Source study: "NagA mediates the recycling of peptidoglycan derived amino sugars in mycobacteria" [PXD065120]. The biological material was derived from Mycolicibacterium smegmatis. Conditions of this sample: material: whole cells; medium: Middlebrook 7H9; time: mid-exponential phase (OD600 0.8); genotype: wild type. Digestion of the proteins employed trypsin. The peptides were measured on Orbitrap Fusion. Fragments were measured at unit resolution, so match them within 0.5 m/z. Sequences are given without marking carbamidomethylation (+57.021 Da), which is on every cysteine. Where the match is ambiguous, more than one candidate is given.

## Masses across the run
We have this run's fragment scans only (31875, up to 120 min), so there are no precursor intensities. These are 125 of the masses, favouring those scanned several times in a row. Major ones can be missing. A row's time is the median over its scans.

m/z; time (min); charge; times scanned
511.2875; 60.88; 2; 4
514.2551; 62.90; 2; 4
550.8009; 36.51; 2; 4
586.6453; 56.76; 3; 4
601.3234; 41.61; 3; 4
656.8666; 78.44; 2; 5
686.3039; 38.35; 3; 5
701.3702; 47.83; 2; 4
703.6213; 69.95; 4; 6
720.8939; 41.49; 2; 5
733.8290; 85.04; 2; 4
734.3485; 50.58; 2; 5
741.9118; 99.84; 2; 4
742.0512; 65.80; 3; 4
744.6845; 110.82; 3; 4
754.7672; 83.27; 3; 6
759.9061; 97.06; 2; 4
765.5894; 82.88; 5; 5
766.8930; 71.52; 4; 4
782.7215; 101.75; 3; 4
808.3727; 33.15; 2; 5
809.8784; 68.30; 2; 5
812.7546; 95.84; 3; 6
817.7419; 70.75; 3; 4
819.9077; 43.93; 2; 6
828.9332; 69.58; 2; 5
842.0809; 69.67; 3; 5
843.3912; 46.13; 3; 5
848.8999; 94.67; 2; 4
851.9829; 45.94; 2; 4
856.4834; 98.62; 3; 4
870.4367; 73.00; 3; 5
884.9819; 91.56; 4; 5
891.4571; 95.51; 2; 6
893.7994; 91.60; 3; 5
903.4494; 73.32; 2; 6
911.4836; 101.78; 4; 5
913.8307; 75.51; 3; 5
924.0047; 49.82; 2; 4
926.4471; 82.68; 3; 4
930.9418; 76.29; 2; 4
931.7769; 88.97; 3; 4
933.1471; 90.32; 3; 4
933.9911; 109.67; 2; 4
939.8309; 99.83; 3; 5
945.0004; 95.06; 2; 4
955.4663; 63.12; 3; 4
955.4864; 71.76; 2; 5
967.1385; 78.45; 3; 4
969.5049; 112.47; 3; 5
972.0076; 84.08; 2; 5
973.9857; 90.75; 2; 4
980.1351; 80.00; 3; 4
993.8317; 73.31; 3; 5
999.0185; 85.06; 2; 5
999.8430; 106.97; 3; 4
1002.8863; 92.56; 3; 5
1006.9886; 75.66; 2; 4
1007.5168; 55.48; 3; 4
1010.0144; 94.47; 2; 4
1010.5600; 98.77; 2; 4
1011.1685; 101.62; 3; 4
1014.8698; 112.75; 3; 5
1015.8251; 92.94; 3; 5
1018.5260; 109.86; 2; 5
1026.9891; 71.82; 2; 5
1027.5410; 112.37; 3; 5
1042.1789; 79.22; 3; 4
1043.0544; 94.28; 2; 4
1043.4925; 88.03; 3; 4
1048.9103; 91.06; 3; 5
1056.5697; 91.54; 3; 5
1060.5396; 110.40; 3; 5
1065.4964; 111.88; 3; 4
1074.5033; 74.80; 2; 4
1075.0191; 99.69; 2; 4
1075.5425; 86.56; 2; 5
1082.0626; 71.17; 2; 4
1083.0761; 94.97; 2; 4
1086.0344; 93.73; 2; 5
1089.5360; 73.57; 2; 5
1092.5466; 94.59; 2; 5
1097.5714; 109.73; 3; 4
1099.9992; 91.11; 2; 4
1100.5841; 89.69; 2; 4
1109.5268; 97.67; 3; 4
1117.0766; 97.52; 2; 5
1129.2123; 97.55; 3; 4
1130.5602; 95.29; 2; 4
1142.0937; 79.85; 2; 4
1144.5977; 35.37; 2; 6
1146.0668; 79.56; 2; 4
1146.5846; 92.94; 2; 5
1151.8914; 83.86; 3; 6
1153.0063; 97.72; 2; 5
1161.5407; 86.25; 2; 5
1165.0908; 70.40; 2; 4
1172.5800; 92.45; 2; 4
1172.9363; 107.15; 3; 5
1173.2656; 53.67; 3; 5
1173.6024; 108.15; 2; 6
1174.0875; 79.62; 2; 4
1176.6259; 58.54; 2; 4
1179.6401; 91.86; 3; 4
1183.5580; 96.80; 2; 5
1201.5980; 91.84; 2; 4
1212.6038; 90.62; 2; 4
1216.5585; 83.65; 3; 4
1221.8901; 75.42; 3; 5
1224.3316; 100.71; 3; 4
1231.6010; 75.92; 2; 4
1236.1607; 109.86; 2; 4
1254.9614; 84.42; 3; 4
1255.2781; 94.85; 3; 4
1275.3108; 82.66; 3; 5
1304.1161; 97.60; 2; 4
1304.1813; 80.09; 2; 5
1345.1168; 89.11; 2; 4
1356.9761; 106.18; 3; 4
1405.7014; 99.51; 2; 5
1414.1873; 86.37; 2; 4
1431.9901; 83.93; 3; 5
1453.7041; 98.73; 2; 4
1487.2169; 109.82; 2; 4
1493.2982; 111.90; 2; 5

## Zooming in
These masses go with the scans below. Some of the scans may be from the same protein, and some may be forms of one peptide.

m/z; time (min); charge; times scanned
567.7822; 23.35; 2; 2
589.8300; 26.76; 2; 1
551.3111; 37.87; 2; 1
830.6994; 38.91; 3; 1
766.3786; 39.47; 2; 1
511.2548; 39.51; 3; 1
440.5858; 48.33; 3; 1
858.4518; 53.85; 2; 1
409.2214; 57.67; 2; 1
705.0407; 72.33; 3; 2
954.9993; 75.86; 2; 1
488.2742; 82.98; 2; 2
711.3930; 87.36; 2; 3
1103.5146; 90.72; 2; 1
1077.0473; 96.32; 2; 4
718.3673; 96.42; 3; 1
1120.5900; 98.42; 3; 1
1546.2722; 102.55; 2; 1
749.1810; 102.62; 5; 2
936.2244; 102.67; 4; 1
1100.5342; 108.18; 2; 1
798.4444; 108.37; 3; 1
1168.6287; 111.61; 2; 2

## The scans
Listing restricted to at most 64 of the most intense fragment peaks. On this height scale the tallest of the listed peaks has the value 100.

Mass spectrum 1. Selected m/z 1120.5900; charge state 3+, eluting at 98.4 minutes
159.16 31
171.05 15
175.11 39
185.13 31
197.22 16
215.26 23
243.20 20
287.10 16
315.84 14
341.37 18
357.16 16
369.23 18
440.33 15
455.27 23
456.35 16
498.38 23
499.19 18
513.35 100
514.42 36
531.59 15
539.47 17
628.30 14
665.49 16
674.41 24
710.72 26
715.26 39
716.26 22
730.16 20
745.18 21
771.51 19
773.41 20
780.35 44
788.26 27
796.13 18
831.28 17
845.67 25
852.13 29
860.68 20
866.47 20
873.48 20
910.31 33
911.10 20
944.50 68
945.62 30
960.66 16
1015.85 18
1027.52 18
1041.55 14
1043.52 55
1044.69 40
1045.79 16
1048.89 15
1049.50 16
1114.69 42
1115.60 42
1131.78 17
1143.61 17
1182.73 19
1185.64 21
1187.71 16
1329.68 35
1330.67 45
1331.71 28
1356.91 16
Proposed peptides: {"VLNNSLGVVHGGISASALELVGSAAVNDSDGPALR": "strong, 90%"}
From: Thioesterase domain-containing protein (MSMEI_6292, I7FUX3)
Fragment matches: [(513.35, "y5"), (944.50, "y9"), (1043.52, "y10"), (175.11, "y1"), (715.26, "y7 or y15²⁺"), (514.42, "y5 13C"), (1329.68, "y14"), (910.31, "b19²⁺"), (185.13, "a2"), (945.62, "y9 13C"), (845.67, "b18²⁺"), (674.41, "b14²⁺"), (1185.64, "y12"), (771.51, "y16²⁺"), (665.49, "y14²⁺ or b14-H2O²⁺"), (456.35, "y4"), (628.30, "y6"), (1041.55, "y22-H2O²⁺")]

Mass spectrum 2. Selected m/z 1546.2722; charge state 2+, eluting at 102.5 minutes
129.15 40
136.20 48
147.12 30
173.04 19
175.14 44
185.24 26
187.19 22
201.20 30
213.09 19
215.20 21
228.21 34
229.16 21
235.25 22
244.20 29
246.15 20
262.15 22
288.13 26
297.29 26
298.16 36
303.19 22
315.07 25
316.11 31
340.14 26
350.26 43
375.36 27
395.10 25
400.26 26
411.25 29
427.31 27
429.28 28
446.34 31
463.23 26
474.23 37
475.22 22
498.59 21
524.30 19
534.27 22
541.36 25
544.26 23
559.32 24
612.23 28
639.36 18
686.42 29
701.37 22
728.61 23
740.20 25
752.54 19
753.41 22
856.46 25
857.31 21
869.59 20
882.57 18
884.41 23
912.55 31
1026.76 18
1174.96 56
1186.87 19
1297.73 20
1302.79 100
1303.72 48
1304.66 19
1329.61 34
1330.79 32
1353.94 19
Proposed peptides: {"SVYVAAPDHIVEWPADAGEGDLLPTLAER": "weak, 45%"}
From: Thioesterase domain-containing protein (MSMEI_6292, I7FUX3), if the peptide is right
Fragment matches: [(1302.79, "b25²⁺"), (136.20, "imm Y"), (175.14, "y1"), (350.26, "b3"), (912.55, "y8"), (686.42, "y6"), (375.36, "y3"), (187.19, "b2")]

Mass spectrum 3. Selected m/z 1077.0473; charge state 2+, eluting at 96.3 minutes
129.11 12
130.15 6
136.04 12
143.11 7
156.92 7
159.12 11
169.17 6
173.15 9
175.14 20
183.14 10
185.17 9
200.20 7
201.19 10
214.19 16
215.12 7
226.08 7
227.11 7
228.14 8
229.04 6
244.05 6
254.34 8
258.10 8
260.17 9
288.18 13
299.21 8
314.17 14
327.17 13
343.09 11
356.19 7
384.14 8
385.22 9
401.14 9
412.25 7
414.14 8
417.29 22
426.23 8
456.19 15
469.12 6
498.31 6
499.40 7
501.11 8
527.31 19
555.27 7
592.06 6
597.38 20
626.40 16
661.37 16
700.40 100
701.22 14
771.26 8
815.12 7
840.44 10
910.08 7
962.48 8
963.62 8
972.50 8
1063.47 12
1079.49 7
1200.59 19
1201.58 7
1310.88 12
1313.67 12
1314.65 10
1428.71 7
Proposed peptides: {"AAALEAVVDLHTFDPADLER": "very strong, 99%"}
From: Methyltransferase, UbiE/COQ5 family protein (MSMEG_1049, A0QRA8)
Fragment matches: [(700.40, "y6"), (417.29, "y3"), (175.14, "y1"), (527.31, "b6"), (1200.59, "y10"), (214.19, "b3"), (626.40, "b7"), (456.19, "b5"), (701.22, "y6 13C"), (327.17, "b4"), (1313.67, "y11"), (1063.47, "y9"), (840.44, "b9"), (1314.65, "y11 13C"), (962.48, "y8"), (299.21, "a4"), (143.11, "b2"), (1428.71, "y12"), (499.40, "a6"), (1201.58, "y10 13C")]

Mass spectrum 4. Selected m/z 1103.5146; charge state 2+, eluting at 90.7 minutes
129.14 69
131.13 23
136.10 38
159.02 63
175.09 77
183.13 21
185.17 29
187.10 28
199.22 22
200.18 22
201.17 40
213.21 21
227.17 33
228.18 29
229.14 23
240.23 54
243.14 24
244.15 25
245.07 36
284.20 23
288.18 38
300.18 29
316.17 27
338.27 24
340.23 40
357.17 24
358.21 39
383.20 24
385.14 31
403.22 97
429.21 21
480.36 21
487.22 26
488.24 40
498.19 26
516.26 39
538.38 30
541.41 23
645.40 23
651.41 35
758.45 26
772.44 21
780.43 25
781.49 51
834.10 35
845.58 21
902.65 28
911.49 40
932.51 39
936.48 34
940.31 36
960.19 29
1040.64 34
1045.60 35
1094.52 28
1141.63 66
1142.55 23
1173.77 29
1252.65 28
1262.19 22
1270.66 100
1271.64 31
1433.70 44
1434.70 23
Proposed peptides: {"SAEDLEKYETEMELSLYR": "very strong, 99%"}
From: DUF2469 family protein (MSMEI_2382, I7FBG0)
Fragment matches: [(1270.66, "y10"), (403.22, "b4"), (175.09, "y1"), (1141.63, "y9"), (159.02, "b2"), (781.49, "y12²⁺"), (1433.70, "y11"), (911.49, "y7"), (488.24, "a5"), (516.26, "b5"), (136.10, "imm Y"), (288.18, "b3"), (651.41, "y5"), (936.48, "b8"), (1040.64, "y8"), (385.14, "b4-H2O"), (1271.64, "y10 13C"), (538.38, "y4"), (960.19, "y15²⁺"), (902.65, "y14²⁺"), (1252.65, "y10-H2O"), (1094.52, "precursor-H2O²⁺"), (498.19, "b5-H2O"), (780.43, "y6"), (338.27, "y2"), (645.40, "b6"), (1142.55, "y9 13C"), (1434.70, "y11 13C"), (131.13, "a2"), (772.44, "y12-H2O²⁺")]

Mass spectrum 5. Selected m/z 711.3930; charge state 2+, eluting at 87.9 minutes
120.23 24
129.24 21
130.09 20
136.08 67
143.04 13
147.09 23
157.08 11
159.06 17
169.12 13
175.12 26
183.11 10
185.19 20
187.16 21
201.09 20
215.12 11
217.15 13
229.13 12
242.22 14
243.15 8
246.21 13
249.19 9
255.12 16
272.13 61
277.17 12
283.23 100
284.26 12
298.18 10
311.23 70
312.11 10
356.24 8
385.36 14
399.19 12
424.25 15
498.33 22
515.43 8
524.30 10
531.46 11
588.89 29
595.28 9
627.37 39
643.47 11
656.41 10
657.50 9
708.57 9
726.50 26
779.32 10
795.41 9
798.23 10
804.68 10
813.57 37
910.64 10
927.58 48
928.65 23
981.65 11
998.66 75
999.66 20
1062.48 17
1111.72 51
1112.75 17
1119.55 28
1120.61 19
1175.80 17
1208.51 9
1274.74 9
Proposed peptides: {"FYLANSVELIPR": "very strong, 99%"}
From: DUF2469 family protein (MSMEI_2382, I7FBG0)
Fragment matches: [(283.23, "a2"), (998.66, "y9"), (311.23, "b2"), (136.08, "imm Y"), (272.13, "y2"), (1111.72, "y10"), (927.58, "y8"), (627.37, "y5"), (813.57, "y7"), (726.50, "y6"), (175.12, "y1"), (928.65, "y8 13C"), (498.33, "y4"), (999.66, "y9 13C"), (1112.75, "y10 13C"), (424.25, "b3"), (385.36, "y3"), (157.08, "y1-H2O"), (795.41, "b7"), (1274.74, "y11")]

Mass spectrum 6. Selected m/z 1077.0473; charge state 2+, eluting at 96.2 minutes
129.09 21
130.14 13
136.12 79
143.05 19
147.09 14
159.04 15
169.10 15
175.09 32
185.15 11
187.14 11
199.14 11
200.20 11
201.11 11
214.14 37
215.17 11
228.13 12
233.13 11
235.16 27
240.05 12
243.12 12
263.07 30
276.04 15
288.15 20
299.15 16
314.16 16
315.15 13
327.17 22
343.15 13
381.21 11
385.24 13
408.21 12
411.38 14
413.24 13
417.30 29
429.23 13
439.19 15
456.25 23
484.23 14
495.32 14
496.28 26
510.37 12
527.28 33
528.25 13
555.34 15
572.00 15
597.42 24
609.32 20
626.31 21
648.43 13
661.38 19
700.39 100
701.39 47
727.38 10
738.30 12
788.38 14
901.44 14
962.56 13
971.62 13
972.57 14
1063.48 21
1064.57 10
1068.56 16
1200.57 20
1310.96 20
The same precursor as scan 3 and at about the same time. Shared peaks include that scan's b6, b7, y1, y3, y6, y8, y9 and y10.
Proposed peptides: {"AAALEAVVDLHTFDPADLER": "very strong, 99%"}
From: Methyltransferase, UbiE/COQ5 family protein (MSMEG_1049, A0QRA8)
Fragment matches: [(700.39, "y6"), (701.39, "y6 13C"), (214.14, "b3"), (527.28, "b6"), (175.09, "y1"), (417.30, "y3"), (456.25, "b5"), (327.17, "b4"), (626.31, "b7"), (1063.48, "y9"), (1200.57, "y10"), (143.05, "b2"), (299.15, "a4"), (962.56, "y8"), (528.25, "b6 13C"), (1064.57, "y9 13C"), (727.38, "b14²⁺")]

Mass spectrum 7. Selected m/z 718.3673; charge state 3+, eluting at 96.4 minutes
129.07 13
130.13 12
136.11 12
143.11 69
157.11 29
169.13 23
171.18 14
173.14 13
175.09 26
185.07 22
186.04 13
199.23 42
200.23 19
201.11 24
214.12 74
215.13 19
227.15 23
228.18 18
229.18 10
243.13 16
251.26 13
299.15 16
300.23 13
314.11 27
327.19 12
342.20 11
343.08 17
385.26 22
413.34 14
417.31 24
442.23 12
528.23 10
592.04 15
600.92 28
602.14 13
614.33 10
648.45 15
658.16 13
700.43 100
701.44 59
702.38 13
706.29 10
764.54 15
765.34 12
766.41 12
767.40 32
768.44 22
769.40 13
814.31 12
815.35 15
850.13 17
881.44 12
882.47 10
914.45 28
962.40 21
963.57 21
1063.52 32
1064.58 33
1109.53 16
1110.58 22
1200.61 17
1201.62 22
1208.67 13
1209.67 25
Same neutral mass as scan 3, in a different charge state and at about the same time. Shared peaks include scan 3's b3, b4, y1, y3, y6, y8, y9 and y10.
Proposed peptides: {"AAALEAVVDLHTFDPADLER": "very strong, 99%"}
From: Methyltransferase, UbiE/COQ5 family protein (MSMEG_1049, A0QRA8)
Fragment matches: [(700.43, "y6"), (214.12, "b3"), (143.11, "b2"), (701.44, "y6 13C"), (1063.52, "y9"), (157.11, "y1-H2O"), (600.92, "y10²⁺"), (175.09, "y1"), (417.31, "y3"), (962.40, "y8"), (1200.61, "y10"), (764.54, "y13²⁺"), (648.45, "y11-H2O²⁺"), (815.35, "y7"), (327.19, "b4")]

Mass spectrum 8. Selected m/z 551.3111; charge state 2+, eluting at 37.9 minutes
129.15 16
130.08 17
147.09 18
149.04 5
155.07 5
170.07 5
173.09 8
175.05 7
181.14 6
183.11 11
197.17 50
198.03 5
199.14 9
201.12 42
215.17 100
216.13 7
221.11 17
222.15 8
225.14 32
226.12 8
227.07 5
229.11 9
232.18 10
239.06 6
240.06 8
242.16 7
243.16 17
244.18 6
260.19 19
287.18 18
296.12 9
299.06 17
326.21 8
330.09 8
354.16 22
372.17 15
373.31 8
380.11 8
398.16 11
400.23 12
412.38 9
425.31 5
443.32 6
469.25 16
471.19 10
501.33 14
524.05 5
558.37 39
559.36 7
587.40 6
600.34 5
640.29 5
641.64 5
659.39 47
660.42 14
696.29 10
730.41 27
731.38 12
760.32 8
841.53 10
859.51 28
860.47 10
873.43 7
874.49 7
Proposed peptides: {"EIEATGGAIIK": "very strong, 99%"}
From: Uncharacterized protein MSMEG_6630 (MSMEG_6630, A0R6Q0)
Fragment matches: [(215.17, "a2"), (659.39, "y7"), (558.37, "y6"), (225.14, "b2-H2O"), (859.51, "y9"), (730.41, "y8"), (354.16, "b3-H2O"), (260.19, "y2"), (147.09, "y1"), (243.16, "b2"), (130.08, "y1-NH3"), (129.15, "y1-H2O"), (372.17, "b3"), (501.33, "y5"), (660.42, "y7 13C"), (731.38, "y8 13C"), (860.47, "y9 13C"), (373.31, "y3"), (242.16, "y2-H2O"), (559.36, "y6 13C"), (443.32, "b4"), (425.31, "b4-H2O"), (640.29, "b7-H2O")]

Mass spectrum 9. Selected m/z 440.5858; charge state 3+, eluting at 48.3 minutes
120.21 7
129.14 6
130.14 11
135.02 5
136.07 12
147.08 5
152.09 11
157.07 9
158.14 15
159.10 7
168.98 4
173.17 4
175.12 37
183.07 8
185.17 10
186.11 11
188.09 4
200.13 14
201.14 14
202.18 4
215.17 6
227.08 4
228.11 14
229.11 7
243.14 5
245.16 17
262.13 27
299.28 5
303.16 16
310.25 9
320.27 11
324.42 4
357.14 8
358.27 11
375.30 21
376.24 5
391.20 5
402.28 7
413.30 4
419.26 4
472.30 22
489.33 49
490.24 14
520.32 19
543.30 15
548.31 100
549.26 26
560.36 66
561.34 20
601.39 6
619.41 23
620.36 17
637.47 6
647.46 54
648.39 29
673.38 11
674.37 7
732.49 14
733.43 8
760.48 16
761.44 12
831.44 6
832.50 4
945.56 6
Proposed peptides: {"YRVEVLANLSR": "very strong, 99%"}
From: Inositol-1-monophosphatase ImpA (impA, A0QX86)
Fragment matches: [(548.31, "b4"), (560.36, "y5"), (647.46, "b5"), (489.33, "y4"), (175.12, "y1"), (648.39, "b5 13C"), (262.13, "y2"), (549.26, "b4 13C"), (472.30, "y4-NH3"), (375.30, "y3"), (561.34, "y5 13C"), (520.32, "a4"), (245.16, "y2-NH3 or y4²⁺"), (303.16, "b2-NH3"), (760.48, "b6"), (158.14, "y1-NH3"), (543.30, "y5-NH3"), (490.24, "y4 13C"), (136.07, "imm Y"), (320.27, "b2"), (673.38, "y6"), (358.27, "y3-NH3"), (157.07, "y1-H2O"), (402.28, "b3-NH3"), (831.44, "b7"), (945.56, "b8"), (391.20, "a3"), (376.24, "y3 13C"), (419.26, "b3"), (832.50, "b7 13C"), (324.42, "b5²⁺")]

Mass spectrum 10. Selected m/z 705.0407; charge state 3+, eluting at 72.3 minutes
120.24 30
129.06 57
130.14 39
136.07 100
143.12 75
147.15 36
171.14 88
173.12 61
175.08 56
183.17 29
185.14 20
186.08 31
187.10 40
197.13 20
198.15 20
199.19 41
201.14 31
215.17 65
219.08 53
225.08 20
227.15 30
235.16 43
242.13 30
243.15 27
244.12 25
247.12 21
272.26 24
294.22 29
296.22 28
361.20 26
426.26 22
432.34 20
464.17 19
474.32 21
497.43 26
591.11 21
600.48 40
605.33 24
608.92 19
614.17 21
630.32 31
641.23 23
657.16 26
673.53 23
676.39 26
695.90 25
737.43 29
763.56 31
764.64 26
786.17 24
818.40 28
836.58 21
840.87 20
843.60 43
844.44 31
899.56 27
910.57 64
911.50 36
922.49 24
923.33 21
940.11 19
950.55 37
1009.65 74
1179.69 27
Proposed peptides: {"AVVYDNTGNGLVFYSPLKR": "very strong, 99%"}
From: Uncharacterized protein MSMEG_6630 (MSMEG_6630, A0R6Q0)
Fragment matches: [(136.07, "imm Y"), (171.14, "b2"), (143.12, "a2"), (1009.65, "y8"), (910.57, "y7"), (175.08, "y1"), (600.48, "y5"), (911.50, "y7 13C"), (763.56, "y6"), (120.24, "imm F"), (1179.69, "y10"), (922.49, "y16²⁺"), (432.34, "y11³⁺")]

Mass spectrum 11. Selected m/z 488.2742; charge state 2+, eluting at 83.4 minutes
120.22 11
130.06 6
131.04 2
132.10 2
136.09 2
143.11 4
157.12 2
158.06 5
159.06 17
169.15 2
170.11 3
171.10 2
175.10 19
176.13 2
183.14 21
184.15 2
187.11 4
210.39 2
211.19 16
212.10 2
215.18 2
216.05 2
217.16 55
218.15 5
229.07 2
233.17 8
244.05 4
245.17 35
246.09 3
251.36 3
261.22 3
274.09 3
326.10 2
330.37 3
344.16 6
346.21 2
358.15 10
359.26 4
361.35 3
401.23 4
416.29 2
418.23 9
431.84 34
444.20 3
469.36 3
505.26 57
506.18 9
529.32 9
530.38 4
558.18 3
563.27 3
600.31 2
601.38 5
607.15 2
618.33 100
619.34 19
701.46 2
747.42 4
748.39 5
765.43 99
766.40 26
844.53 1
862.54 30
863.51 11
Proposed peptides: {"LPFLSGWR": "very strong, 99%"}
From: Methyltransferase, UbiE/COQ5 family protein (MSMEG_1049, A0QRA8)
Fragment matches: [(618.33, "y5"), (765.43, "y6"), (505.26, "y4"), (431.84, "y7²⁺"), (862.54, "y7"), (766.40, "y6 13C"), (183.14, "a2"), (619.34, "y5 13C"), (175.10, "y1"), (159.06, "imm W"), (211.19, "b2"), (863.51, "y7 13C"), (120.22, "imm F"), (358.15, "b3"), (506.18, "y4 13C"), (418.23, "y3"), (344.16, "y2-NH3"), (748.39, "y6-NH3"), (158.06, "y1-NH3"), (601.38, "y5-NH3"), (747.42, "y6-H2O"), (401.23, "y3-NH3"), (359.26, "b3 13C"), (361.35, "y2"), (330.37, "a3"), (600.31, "y5-H2O"), (157.12, "y1-H2O")]

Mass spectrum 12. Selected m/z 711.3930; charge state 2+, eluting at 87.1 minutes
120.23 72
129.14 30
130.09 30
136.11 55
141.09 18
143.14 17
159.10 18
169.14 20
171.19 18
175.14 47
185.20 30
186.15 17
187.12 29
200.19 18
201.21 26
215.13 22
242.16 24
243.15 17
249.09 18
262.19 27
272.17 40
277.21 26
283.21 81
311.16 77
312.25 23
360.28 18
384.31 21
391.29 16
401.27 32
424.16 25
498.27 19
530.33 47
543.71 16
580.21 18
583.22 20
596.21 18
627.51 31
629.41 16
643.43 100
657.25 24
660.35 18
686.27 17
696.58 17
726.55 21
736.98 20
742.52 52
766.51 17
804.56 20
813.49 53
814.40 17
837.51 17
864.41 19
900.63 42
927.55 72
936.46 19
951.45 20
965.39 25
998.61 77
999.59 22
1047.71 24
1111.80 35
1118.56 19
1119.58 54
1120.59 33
The same precursor as scan 5. The peaks in common include scan 5's y2, y4, y5, y6, y7, y8, y9 and y10.
Proposed peptides: {"FYLANSVELIPR": "very strong, 99%"}
From: DUF2469 family protein (MSMEI_2382, I7FBG0)
Fragment matches: [(283.21, "a2"), (998.61, "y9"), (311.16, "b2"), (927.55, "y8"), (136.11, "imm Y"), (813.49, "y7"), (175.14, "y1"), (272.17, "y2"), (1111.80, "y10"), (627.51, "y5"), (424.16, "b3"), (999.59, "y9 13C"), (726.55, "y6"), (498.27, "y4"), (814.40, "y7 13C")]

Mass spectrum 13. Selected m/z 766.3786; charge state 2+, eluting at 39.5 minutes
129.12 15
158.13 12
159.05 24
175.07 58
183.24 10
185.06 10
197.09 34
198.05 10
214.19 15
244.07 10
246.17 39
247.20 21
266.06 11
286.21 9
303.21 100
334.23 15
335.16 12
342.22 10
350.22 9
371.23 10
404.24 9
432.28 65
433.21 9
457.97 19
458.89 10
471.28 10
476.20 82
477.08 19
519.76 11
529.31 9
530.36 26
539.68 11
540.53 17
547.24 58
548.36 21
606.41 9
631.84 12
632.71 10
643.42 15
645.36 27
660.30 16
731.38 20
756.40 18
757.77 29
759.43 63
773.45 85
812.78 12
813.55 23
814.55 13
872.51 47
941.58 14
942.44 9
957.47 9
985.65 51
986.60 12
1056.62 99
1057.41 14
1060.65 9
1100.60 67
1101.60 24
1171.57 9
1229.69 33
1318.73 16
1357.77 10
Proposed peptides: {"GRFDAIVPEDEQR": "very strong, 99%"}
From: Methyltransferase, UbiE/COQ5 family protein (MSMEG_1049, A0QRA8)
Fragment matches: [(303.21, "y2"), (1056.62, "y9"), (773.45, "y6"), (476.20, "b4"), (1100.60, "b10"), (432.28, "y3"), (759.43, "b7"), (547.24, "y4 or b5"), (175.07, "y1"), (985.65, "y8 or b9"), (872.51, "y7"), (197.09, "b2-NH3"), (1229.69, "b11"), (757.77, "precursor-H2O²⁺"), (530.36, "b5-NH3 or y4-NH3"), (1101.60, "b10 13C"), (477.08, "b4 13C"), (756.40, "y6-NH3"), (660.30, "b6"), (1318.73, "y11"), (643.42, "b6-NH3"), (214.19, "b2"), (158.13, "y1-NH3"), (1357.77, "b12"), (1171.57, "y10"), (529.31, "b5-H2O or y4-H2O"), (433.21, "y3 13C"), (286.21, "y2-NH3")]

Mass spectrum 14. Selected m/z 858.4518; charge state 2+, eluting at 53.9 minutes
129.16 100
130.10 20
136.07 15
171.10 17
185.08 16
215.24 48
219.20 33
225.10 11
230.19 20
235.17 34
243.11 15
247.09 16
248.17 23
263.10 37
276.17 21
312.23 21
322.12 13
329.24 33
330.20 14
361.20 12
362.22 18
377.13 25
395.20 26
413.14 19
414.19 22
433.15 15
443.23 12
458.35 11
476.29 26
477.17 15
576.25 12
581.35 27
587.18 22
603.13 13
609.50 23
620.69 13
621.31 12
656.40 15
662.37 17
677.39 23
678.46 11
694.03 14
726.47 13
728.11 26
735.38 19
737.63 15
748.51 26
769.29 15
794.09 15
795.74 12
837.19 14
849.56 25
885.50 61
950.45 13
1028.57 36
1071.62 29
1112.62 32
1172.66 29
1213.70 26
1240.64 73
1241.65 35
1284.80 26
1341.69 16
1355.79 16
Proposed peptides: {"ELSTLTWHATTNLTK": "very strong, 99%"}
From: Methyltransferase, UbiE/COQ5 family protein (MSMEG_1049, A0QRA8)
Fragment matches: [(129.16, "y1-H2O"), (885.50, "y8"), (215.24, "a2"), (1112.62, "a10"), (1172.66, "y10"), (1071.62, "y9"), (1213.70, "a11"), (748.51, "y7"), (849.56, "precursor-H2O²⁺"), (248.17, "y2"), (677.39, "y6"), (312.23, "b3-H2O"), (230.19, "y2-H2O"), (413.14, "b4-H2O"), (1355.79, "b12"), (737.63, "y13²⁺"), (794.09, "y14²⁺"), (243.11, "b2"), (330.20, "b3"), (694.03, "y12²⁺"), (950.45, "b8-H2O"), (443.23, "y8²⁺"), (621.31, "b11²⁺"), (576.25, "y5"), (361.20, "y3"), (225.10, "b2-H2O"), (458.35, "y4-NH3"), (678.46, "y6 13C")]

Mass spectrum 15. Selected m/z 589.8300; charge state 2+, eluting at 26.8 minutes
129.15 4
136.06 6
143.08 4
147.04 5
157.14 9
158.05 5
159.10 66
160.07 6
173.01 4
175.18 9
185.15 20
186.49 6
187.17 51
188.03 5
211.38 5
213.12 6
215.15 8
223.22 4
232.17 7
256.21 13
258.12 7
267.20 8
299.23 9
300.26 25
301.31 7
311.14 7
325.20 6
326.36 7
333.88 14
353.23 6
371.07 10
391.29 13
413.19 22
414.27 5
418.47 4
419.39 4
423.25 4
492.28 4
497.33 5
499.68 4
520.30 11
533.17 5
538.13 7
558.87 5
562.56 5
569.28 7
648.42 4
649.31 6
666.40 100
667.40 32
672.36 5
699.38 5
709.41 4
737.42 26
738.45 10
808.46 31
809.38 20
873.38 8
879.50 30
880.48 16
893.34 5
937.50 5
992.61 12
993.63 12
Proposed peptides: {"SVLAAAPGVHEK": "very strong, 99%"}
From: Inositol-1-monophosphatase ImpA (impA, A0QX86)
Fragment matches: [(666.40, "y6"), (159.10, "a2"), (187.17, "b2"), (808.46, "y8"), (879.50, "y9"), (737.42, "y7"), (300.26, "b3"), (413.19, "y3"), (809.38, "y8 13C"), (880.48, "y9 13C"), (333.88, "y6²⁺"), (992.61, "y10"), (738.45, "y7 13C"), (569.28, "y5"), (258.12, "y2-H2O"), (353.23, "b4-H2O"), (147.04, "y1"), (648.42, "y6-H2O"), (129.15, "y1-H2O")]

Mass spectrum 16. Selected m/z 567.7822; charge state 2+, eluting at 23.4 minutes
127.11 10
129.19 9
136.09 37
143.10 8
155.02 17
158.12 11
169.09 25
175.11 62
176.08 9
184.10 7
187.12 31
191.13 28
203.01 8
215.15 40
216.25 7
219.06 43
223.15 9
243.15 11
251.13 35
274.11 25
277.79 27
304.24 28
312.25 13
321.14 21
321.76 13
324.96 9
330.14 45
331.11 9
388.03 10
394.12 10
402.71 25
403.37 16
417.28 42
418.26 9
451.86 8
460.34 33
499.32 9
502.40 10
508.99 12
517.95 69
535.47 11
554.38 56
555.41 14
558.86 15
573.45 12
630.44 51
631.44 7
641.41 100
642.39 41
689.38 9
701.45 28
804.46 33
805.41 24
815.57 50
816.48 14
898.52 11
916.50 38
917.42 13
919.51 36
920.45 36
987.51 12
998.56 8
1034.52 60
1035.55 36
Proposed peptides: {"M[Oxidation]ATNAGAVEVR": "very strong, 99%"}
From: Methyltransferase, UbiE/COQ5 family protein (MSMEG_1049, A0QRA8)
Fragment matches: [(175.11, "y1"), (630.44, "y6"), (815.57, "y8"), (219.06, "b2"), (916.50, "y9"), (701.45, "y7"), (191.13, "a2"), (274.11, "y2"), (403.37, "y3"), (558.86, "precursor-H2O²⁺"), (816.48, "y8 13C"), (917.42, "y9 13C"), (573.45, "y5"), (987.51, "y10"), (898.52, "y9-H2O"), (158.12, "y1-NH3"), (502.40, "y4"), (631.44, "y6 13C")]

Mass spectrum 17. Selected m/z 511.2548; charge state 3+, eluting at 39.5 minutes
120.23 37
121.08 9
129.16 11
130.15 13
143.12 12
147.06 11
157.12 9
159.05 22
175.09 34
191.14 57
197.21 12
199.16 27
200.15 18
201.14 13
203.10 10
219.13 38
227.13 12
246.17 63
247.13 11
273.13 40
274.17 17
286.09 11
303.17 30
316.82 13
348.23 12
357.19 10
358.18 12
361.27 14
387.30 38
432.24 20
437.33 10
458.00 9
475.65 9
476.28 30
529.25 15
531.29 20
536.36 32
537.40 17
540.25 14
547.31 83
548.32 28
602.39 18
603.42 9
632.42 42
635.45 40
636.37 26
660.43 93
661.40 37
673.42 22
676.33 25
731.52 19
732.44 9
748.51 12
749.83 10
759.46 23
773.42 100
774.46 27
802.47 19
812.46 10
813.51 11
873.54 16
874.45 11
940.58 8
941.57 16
The same neutral mass as scan 13, in a different charge state and at about the same time. Recurring here: that scan's b4, b6, b7, y1, y2, y3 and y6.
Proposed peptides: {"GRFDAIVPEDEQR": "very strong, 99%"}
From: Methyltransferase, UbiE/COQ5 family protein (MSMEG_1049, A0QRA8)
Fragment matches: [(773.42, "y6"), (660.43, "b6"), (547.31, "y4 or b5"), (387.30, "y6²⁺"), (120.23, "imm F"), (661.40, "b6 13C"), (175.09, "y1"), (476.28, "b4"), (303.17, "y2"), (774.46, "y6 13C"), (676.33, "y5"), (759.46, "b7"), (432.24, "y3"), (361.27, "b3"), (157.12, "y1-H2O")]

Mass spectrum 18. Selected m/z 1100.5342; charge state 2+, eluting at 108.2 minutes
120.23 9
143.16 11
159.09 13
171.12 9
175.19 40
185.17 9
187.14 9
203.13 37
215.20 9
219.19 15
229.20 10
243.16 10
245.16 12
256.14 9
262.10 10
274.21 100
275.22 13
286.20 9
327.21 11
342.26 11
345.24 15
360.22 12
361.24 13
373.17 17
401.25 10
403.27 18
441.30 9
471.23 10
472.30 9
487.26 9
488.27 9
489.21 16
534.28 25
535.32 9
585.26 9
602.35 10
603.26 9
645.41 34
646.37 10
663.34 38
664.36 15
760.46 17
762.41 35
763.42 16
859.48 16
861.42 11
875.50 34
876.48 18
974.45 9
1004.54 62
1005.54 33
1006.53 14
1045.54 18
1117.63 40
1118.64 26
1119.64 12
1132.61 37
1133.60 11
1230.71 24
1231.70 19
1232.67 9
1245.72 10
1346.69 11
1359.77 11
Proposed peptides: {"FAFNSWTTLSWVDANVWR": "very strong, 99%"}
From: Methyltransferase, UbiE/COQ5 family protein (MSMEG_1049, A0QRA8)
Fragment matches: [(175.19, "y1"), (1132.61, "y9"), (645.41, "y5"), (1045.54, "y8"), (760.46, "y6"), (859.48, "y7"), (219.19, "b2"), (361.24, "y2"), (159.09, "imm W"), (1133.60, "y9 13C"), (1346.69, "y11"), (1245.72, "y10"), (646.37, "y5 13C")]

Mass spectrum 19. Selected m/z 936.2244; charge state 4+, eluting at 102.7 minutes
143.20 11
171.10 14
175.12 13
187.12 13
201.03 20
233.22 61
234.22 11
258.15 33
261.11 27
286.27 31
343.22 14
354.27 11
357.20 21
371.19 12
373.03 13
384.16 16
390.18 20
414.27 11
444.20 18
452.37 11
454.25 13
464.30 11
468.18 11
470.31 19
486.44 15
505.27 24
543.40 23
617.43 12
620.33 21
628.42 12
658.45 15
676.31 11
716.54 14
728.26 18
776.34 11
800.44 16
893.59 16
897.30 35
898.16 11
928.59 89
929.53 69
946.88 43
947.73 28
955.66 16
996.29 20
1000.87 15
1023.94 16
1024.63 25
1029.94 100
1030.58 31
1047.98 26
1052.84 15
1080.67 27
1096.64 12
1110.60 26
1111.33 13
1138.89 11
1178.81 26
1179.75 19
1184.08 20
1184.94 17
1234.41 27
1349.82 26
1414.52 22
Proposed peptides: {"VADAEGIPYEDDTFDLVVGHAVLHHIPDVELSLR": "very strong, 99%"}
From: Methyltransferase, UbiE/COQ5 family protein (MSMEG_1049, A0QRA8)
Fragment matches: [(1029.94, "y27³⁺"), (928.59, "y8"), (946.88, "y17²⁺"), (897.30, "y16²⁺"), (258.15, "a3"), (286.27, "b3"), (1234.41, "y22²⁺"), (1110.60, "y20²⁺"), (1178.81, "y10"), (1024.63, "y9-NH3"), (543.40, "b6"), (357.20, "b4"), (996.29, "y18²⁺"), (1184.08, "y21²⁺"), (1179.75, "y10 13C"), (486.44, "b5"), (1052.84, "y19²⁺"), (171.10, "b2"), (716.54, "y6"), (175.12, "y1"), (628.42, "a7"), (617.43, "y5"), (143.20, "a2")]

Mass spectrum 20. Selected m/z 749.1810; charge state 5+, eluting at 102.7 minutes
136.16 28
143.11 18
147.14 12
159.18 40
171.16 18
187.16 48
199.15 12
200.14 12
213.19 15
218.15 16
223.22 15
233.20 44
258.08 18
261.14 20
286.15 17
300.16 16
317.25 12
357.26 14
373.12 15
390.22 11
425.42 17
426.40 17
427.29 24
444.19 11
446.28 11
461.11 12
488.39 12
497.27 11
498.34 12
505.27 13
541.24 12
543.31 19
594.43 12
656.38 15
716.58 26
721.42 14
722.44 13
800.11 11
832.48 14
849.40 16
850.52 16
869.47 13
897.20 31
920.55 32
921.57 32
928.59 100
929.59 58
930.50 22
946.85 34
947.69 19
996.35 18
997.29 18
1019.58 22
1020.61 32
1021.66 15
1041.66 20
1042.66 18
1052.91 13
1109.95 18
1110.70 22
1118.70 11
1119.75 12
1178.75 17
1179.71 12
Same neutral mass as scan 19, at another charge and at about the same time. Recurring here: scan 19's b6, y6, y8, y10, y16²⁺, y17²⁺, y18²⁺ and y19²⁺.
Proposed peptides: {"VADAEGIPYEDDTFDLVVGHAVLHHIPDVELSLR": "very strong, 99%"}
From: Methyltransferase, UbiE/COQ5 family protein (MSMEG_1049, A0QRA8)
Fragment matches: [(928.59, "y8"), (929.59, "y8 13C"), (946.85, "y17²⁺"), (897.20, "y16²⁺"), (136.16, "imm Y"), (716.58, "y6"), (1041.66, "y9"), (543.31, "b6"), (171.16, "b2"), (143.11, "a2"), (996.35, "y18²⁺"), (1178.75, "y10"), (286.15, "b3"), (656.38, "b7"), (357.26, "b4"), (1052.91, "y19²⁺"), (488.39, "y4"), (1179.71, "y10 13C"), (800.11, "y14²⁺")]

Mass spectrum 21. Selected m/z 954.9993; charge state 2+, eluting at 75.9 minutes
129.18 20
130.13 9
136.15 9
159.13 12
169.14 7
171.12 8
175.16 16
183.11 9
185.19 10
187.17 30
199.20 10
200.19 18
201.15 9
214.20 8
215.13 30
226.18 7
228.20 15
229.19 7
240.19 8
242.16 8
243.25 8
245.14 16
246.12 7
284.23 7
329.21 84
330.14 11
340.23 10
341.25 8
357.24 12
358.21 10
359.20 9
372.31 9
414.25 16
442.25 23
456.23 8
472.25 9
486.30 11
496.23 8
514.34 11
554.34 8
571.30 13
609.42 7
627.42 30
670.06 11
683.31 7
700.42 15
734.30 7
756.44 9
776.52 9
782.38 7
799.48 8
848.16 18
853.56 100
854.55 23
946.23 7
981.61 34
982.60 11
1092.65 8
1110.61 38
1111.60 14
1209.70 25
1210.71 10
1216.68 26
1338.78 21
Proposed peptides: {"DVNIEEVEKPELRLPE": "very strong, 99%"}
From: DUF2469 family protein (MSMEI_2382, I7FBG0)
Fragment matches: [(853.56, "y7"), (329.21, "b3"), (1110.61, "y9"), (981.61, "y8"), (627.42, "y5"), (187.17, "a2"), (215.13, "b2"), (1209.70, "y10"), (854.55, "y7 13C"), (442.25, "b4"), (1338.78, "y11"), (848.16, "y14²⁺"), (245.14, "y2"), (414.25, "a4"), (700.42, "b6"), (1111.60, "y9 13C"), (571.30, "b5"), (514.34, "y4"), (670.06, "y11²⁺"), (982.60, "y8 13C"), (340.23, "y3-H2O"), (358.21, "y3"), (1210.71, "y10 13C"), (756.44, "y6"), (776.52, "b13²⁺"), (554.34, "b5-NH3"), (799.48, "b7"), (496.23, "y4-H2O"), (1092.65, "y9-H2O"), (734.30, "y12²⁺"), (683.31, "b6-NH3"), (609.42, "y5-H2O"), (946.23, "precursor-H2O²⁺"), (782.38, "b7-NH3")]

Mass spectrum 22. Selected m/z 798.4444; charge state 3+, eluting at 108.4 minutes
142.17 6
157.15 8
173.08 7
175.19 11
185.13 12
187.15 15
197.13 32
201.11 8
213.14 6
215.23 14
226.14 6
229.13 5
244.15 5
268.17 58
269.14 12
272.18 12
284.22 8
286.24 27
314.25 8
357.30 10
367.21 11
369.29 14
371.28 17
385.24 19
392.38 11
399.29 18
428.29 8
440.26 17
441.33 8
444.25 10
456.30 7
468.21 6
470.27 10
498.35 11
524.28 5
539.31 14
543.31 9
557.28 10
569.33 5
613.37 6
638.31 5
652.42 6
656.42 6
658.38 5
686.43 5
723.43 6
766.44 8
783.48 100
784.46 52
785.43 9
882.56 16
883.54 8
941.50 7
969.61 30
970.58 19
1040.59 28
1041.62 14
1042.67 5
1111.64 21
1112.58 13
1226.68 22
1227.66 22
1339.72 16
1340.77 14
Proposed peptides: {"LTALVATAAEILDAASVPFVAGHR": "very strong, 99%"}
From: Inositol-1-monophosphatase ImpA (impA, A0QX86)
Fragment matches: [(783.48, "y7"), (268.17, "b3-H2O"), (784.46, "y7 13C"), (197.13, "b2-H2O"), (969.61, "y9"), (1040.59, "y10"), (286.24, "b3"), (1226.68, "y12"), (1111.64, "y11"), (970.58, "y9 13C"), (399.29, "b4"), (371.28, "a4 or b8²⁺"), (440.26, "y4"), (882.56, "y8"), (1339.72, "y13"), (187.15, "a2"), (1340.77, "y13 13C"), (539.31, "y5"), (215.23, "b2"), (369.29, "y3"), (1112.58, "y11 13C"), (185.13, "y3²⁺"), (175.19, "y1"), (498.35, "b5"), (392.38, "y7²⁺"), (766.44, "y7-NH3"), (883.54, "y8 13C"), (941.50, "b10"), (652.42, "b7-H2O"), (723.43, "b8-H2O"), (569.33, "b6"), (686.43, "y6")]

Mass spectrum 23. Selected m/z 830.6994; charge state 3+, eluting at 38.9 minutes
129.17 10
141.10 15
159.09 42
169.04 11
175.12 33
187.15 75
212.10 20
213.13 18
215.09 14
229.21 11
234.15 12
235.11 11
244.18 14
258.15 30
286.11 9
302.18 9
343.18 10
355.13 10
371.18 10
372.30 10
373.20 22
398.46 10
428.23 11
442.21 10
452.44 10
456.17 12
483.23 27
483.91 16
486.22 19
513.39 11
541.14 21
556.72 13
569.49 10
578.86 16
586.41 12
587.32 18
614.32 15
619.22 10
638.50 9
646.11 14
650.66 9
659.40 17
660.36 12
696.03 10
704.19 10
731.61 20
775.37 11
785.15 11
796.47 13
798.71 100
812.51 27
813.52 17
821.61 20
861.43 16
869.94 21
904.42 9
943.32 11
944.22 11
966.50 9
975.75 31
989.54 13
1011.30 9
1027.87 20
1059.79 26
Proposed peptides: {"DAADPAPNPHATAEEVEAAM[Oxidation]HDSK": "very strong, 99%"}
From: Methyltransferase, UbiE/COQ5 family protein (MSMEG_1049, A0QRA8)
Fragment matches: [(187.15, "b2"), (159.09, "a2"), (175.12, "y3²⁺"), (975.75, "y18²⁺"), (258.15, "b3"), (1059.79, "y20²⁺"), (373.20, "b4"), (869.94, "y16²⁺"), (821.61, "y15²⁺"), (486.22, "y4"), (234.15, "y2"), (775.37, "y7"), (129.17, "y1-H2O"), (442.21, "a5"), (355.13, "b4-H2O"), (1011.30, "y19²⁺"), (904.42, "y8")]

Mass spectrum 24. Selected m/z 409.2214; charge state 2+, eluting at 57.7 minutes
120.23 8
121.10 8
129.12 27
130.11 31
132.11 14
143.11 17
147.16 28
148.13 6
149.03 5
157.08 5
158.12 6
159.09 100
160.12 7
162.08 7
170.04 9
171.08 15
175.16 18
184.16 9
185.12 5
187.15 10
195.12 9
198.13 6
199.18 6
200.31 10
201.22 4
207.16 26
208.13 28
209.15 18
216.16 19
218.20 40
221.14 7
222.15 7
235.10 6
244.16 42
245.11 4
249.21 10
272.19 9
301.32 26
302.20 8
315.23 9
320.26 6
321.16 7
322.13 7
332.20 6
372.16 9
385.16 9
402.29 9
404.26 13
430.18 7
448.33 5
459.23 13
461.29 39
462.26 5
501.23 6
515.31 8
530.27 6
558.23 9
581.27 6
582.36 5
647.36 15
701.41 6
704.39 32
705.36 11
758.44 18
Proposed peptides: {"LGWGWAK": "very strong, 99%"}
From: Methyltransferase, UbiE/COQ5 family protein (MSMEG_1049, A0QRA8)
Fragment matches: [(159.09, "imm W"), (218.20, "y2"), (461.29, "y4"), (704.39, "y6"), (130.11, "y1-NH3"), (147.16, "y1"), (129.12, "y1-H2O"), (143.11, "a2"), (171.08, "b2"), (647.36, "y5"), (404.26, "y3"), (705.36, "y6 13C"), (462.26, "y4 13C")]

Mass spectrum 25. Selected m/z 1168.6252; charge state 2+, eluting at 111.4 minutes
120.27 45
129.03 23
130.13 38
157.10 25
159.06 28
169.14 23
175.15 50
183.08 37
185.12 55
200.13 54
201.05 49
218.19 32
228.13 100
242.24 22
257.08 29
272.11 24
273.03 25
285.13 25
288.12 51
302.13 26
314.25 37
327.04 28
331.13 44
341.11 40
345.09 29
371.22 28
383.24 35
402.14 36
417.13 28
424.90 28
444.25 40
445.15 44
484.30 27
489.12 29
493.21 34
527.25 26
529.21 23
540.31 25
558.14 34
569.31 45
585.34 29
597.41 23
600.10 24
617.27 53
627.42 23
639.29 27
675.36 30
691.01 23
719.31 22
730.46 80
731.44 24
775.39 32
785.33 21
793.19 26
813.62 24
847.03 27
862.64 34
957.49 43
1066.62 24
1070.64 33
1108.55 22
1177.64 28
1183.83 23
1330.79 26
Proposed peptides: {"ALELGCGTGFFLLNLIQSGVAR": "very strong, 99%"}
From: Methyltransferase, UbiE/COQ5 family protein (MSMEG_1049, A0QRA8)
Fragment matches: [(228.13, "y2-H2O"), (730.46, "y7"), (185.12, "b2"), (617.27, "y6"), (175.15, "y1"), (120.27, "imm F"), (957.49, "y9"), (314.25, "b3"), (402.14, "y4"), (1070.64, "y10"), (345.09, "y3"), (847.03, "y16²⁺"), (484.30, "b5"), (1330.79, "y12"), (157.10, "a2 or y1-H2O"), (731.44, "y7 13C"), (1183.83, "y11"), (785.33, "b8-NH3")]

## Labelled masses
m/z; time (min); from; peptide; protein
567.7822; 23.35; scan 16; M[Oxidation]ATNAGAVEVR; Methyltransferase, UbiE/COQ5 family protein (A0QRA8)
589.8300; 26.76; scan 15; SVLAAAPGVHEK; impA
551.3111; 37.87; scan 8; EIEATGGAIIK; MSMEG_6630
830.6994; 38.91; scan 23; DAADPAPNPHATAEEVEAAM[Oxidation]HDSK; Methyltransferase, UbiE/COQ5 family protein (A0QRA8)
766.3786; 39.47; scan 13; GRFDAIVPEDEQR; Methyltransferase, UbiE/COQ5 family protein (A0QRA8)
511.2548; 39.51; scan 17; GRFDAIVPEDEQR; Methyltransferase, UbiE/COQ5 family protein (A0QRA8)
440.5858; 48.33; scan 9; YRVEVLANLSR; impA
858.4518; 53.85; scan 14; ELSTLTWHATTNLTK; Methyltransferase, UbiE/COQ5 family protein (A0QRA8)
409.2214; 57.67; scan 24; LGWGWAK; Methyltransferase, UbiE/COQ5 family protein (A0QRA8)
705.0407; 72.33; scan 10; AVVYDNTGNGLVFYSPLKR; MSMEG_6630
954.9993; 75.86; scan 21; DVNIEEVEKPELRLPE; DUF2469 family protein (I7FBG0)
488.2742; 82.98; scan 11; LPFLSGWR; Methyltransferase, UbiE/COQ5 family protein (A0QRA8)
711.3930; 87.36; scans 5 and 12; FYLANSVELIPR; DUF2469 family protein (I7FBG0)
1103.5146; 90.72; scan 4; SAEDLEKYETEMELSLYR; DUF2469 family protein (I7FBG0)
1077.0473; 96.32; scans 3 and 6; AAALEAVVDLHTFDPADLER; Methyltransferase, UbiE/COQ5 family protein (A0QRA8)
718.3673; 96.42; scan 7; AAALEAVVDLHTFDPADLER; Methyltransferase, UbiE/COQ5 family protein (A0QRA8)
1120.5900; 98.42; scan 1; VLNNSLGVVHGGISASALELVGSAAVNDSDGPALR; Thioesterase domain-containing protein (I7FUX3)
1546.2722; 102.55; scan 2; SVYVAAPDHIVEWPADAGEGDLLPTLAER (only a guess); Thioesterase domain-containing protein (I7FUX3), if the peptide is right
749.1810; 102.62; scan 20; VADAEGIPYEDDTFDLVVGHAVLHHIPDVELSLR; Methyltransferase, UbiE/COQ5 family protein (A0QRA8)
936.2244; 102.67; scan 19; VADAEGIPYEDDTFDLVVGHAVLHHIPDVELSLR; Methyltransferase, UbiE/COQ5 family protein (A0QRA8)
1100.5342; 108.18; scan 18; FAFNSWTTLSWVDANVWR; Methyltransferase, UbiE/COQ5 family protein (A0QRA8)
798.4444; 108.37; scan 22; LTALVATAAEILDAASVPFVAGHR; impA
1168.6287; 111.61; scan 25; ALELGCGTGFFLLNLIQSGVAR; Methyltransferase, UbiE/COQ5 family protein (A0QRA8)

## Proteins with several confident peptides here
- Scans 3, 6, 7, 11, 13, 14, 16, 17, 18, 19, 20, 23, 24 and 25: 10 peptides of Methyltransferase, UbiE/COQ5 family protein (MSMEG_1049, A0QRA8). These scans cover residues 6-29, 61-73, 80-101, 131-164, 192-214, 226-256 and 283-307 of its 326 residues.
- Scans 4, 5, 12 and 21: 3 peptides of DUF2469 family protein (MSMEI_2382, I7FBG0). These scans cover residues 2-19, 38-49 and 86-101 of its 101 residues.
- Scans 8 and 10: 2 peptides of Uncharacterized protein MSMEG_6630 (MSMEG_6630, A0R6Q0). These scans cover residues 77-87 and 98-116 of its 116 residues.
- Scans 9, 15 and 22: 3 peptides of Inositol-1-monophosphatase ImpA (impA, A0QX86). These scans cover residues 12-35, 176-186 and 250-261 of its 276 residues.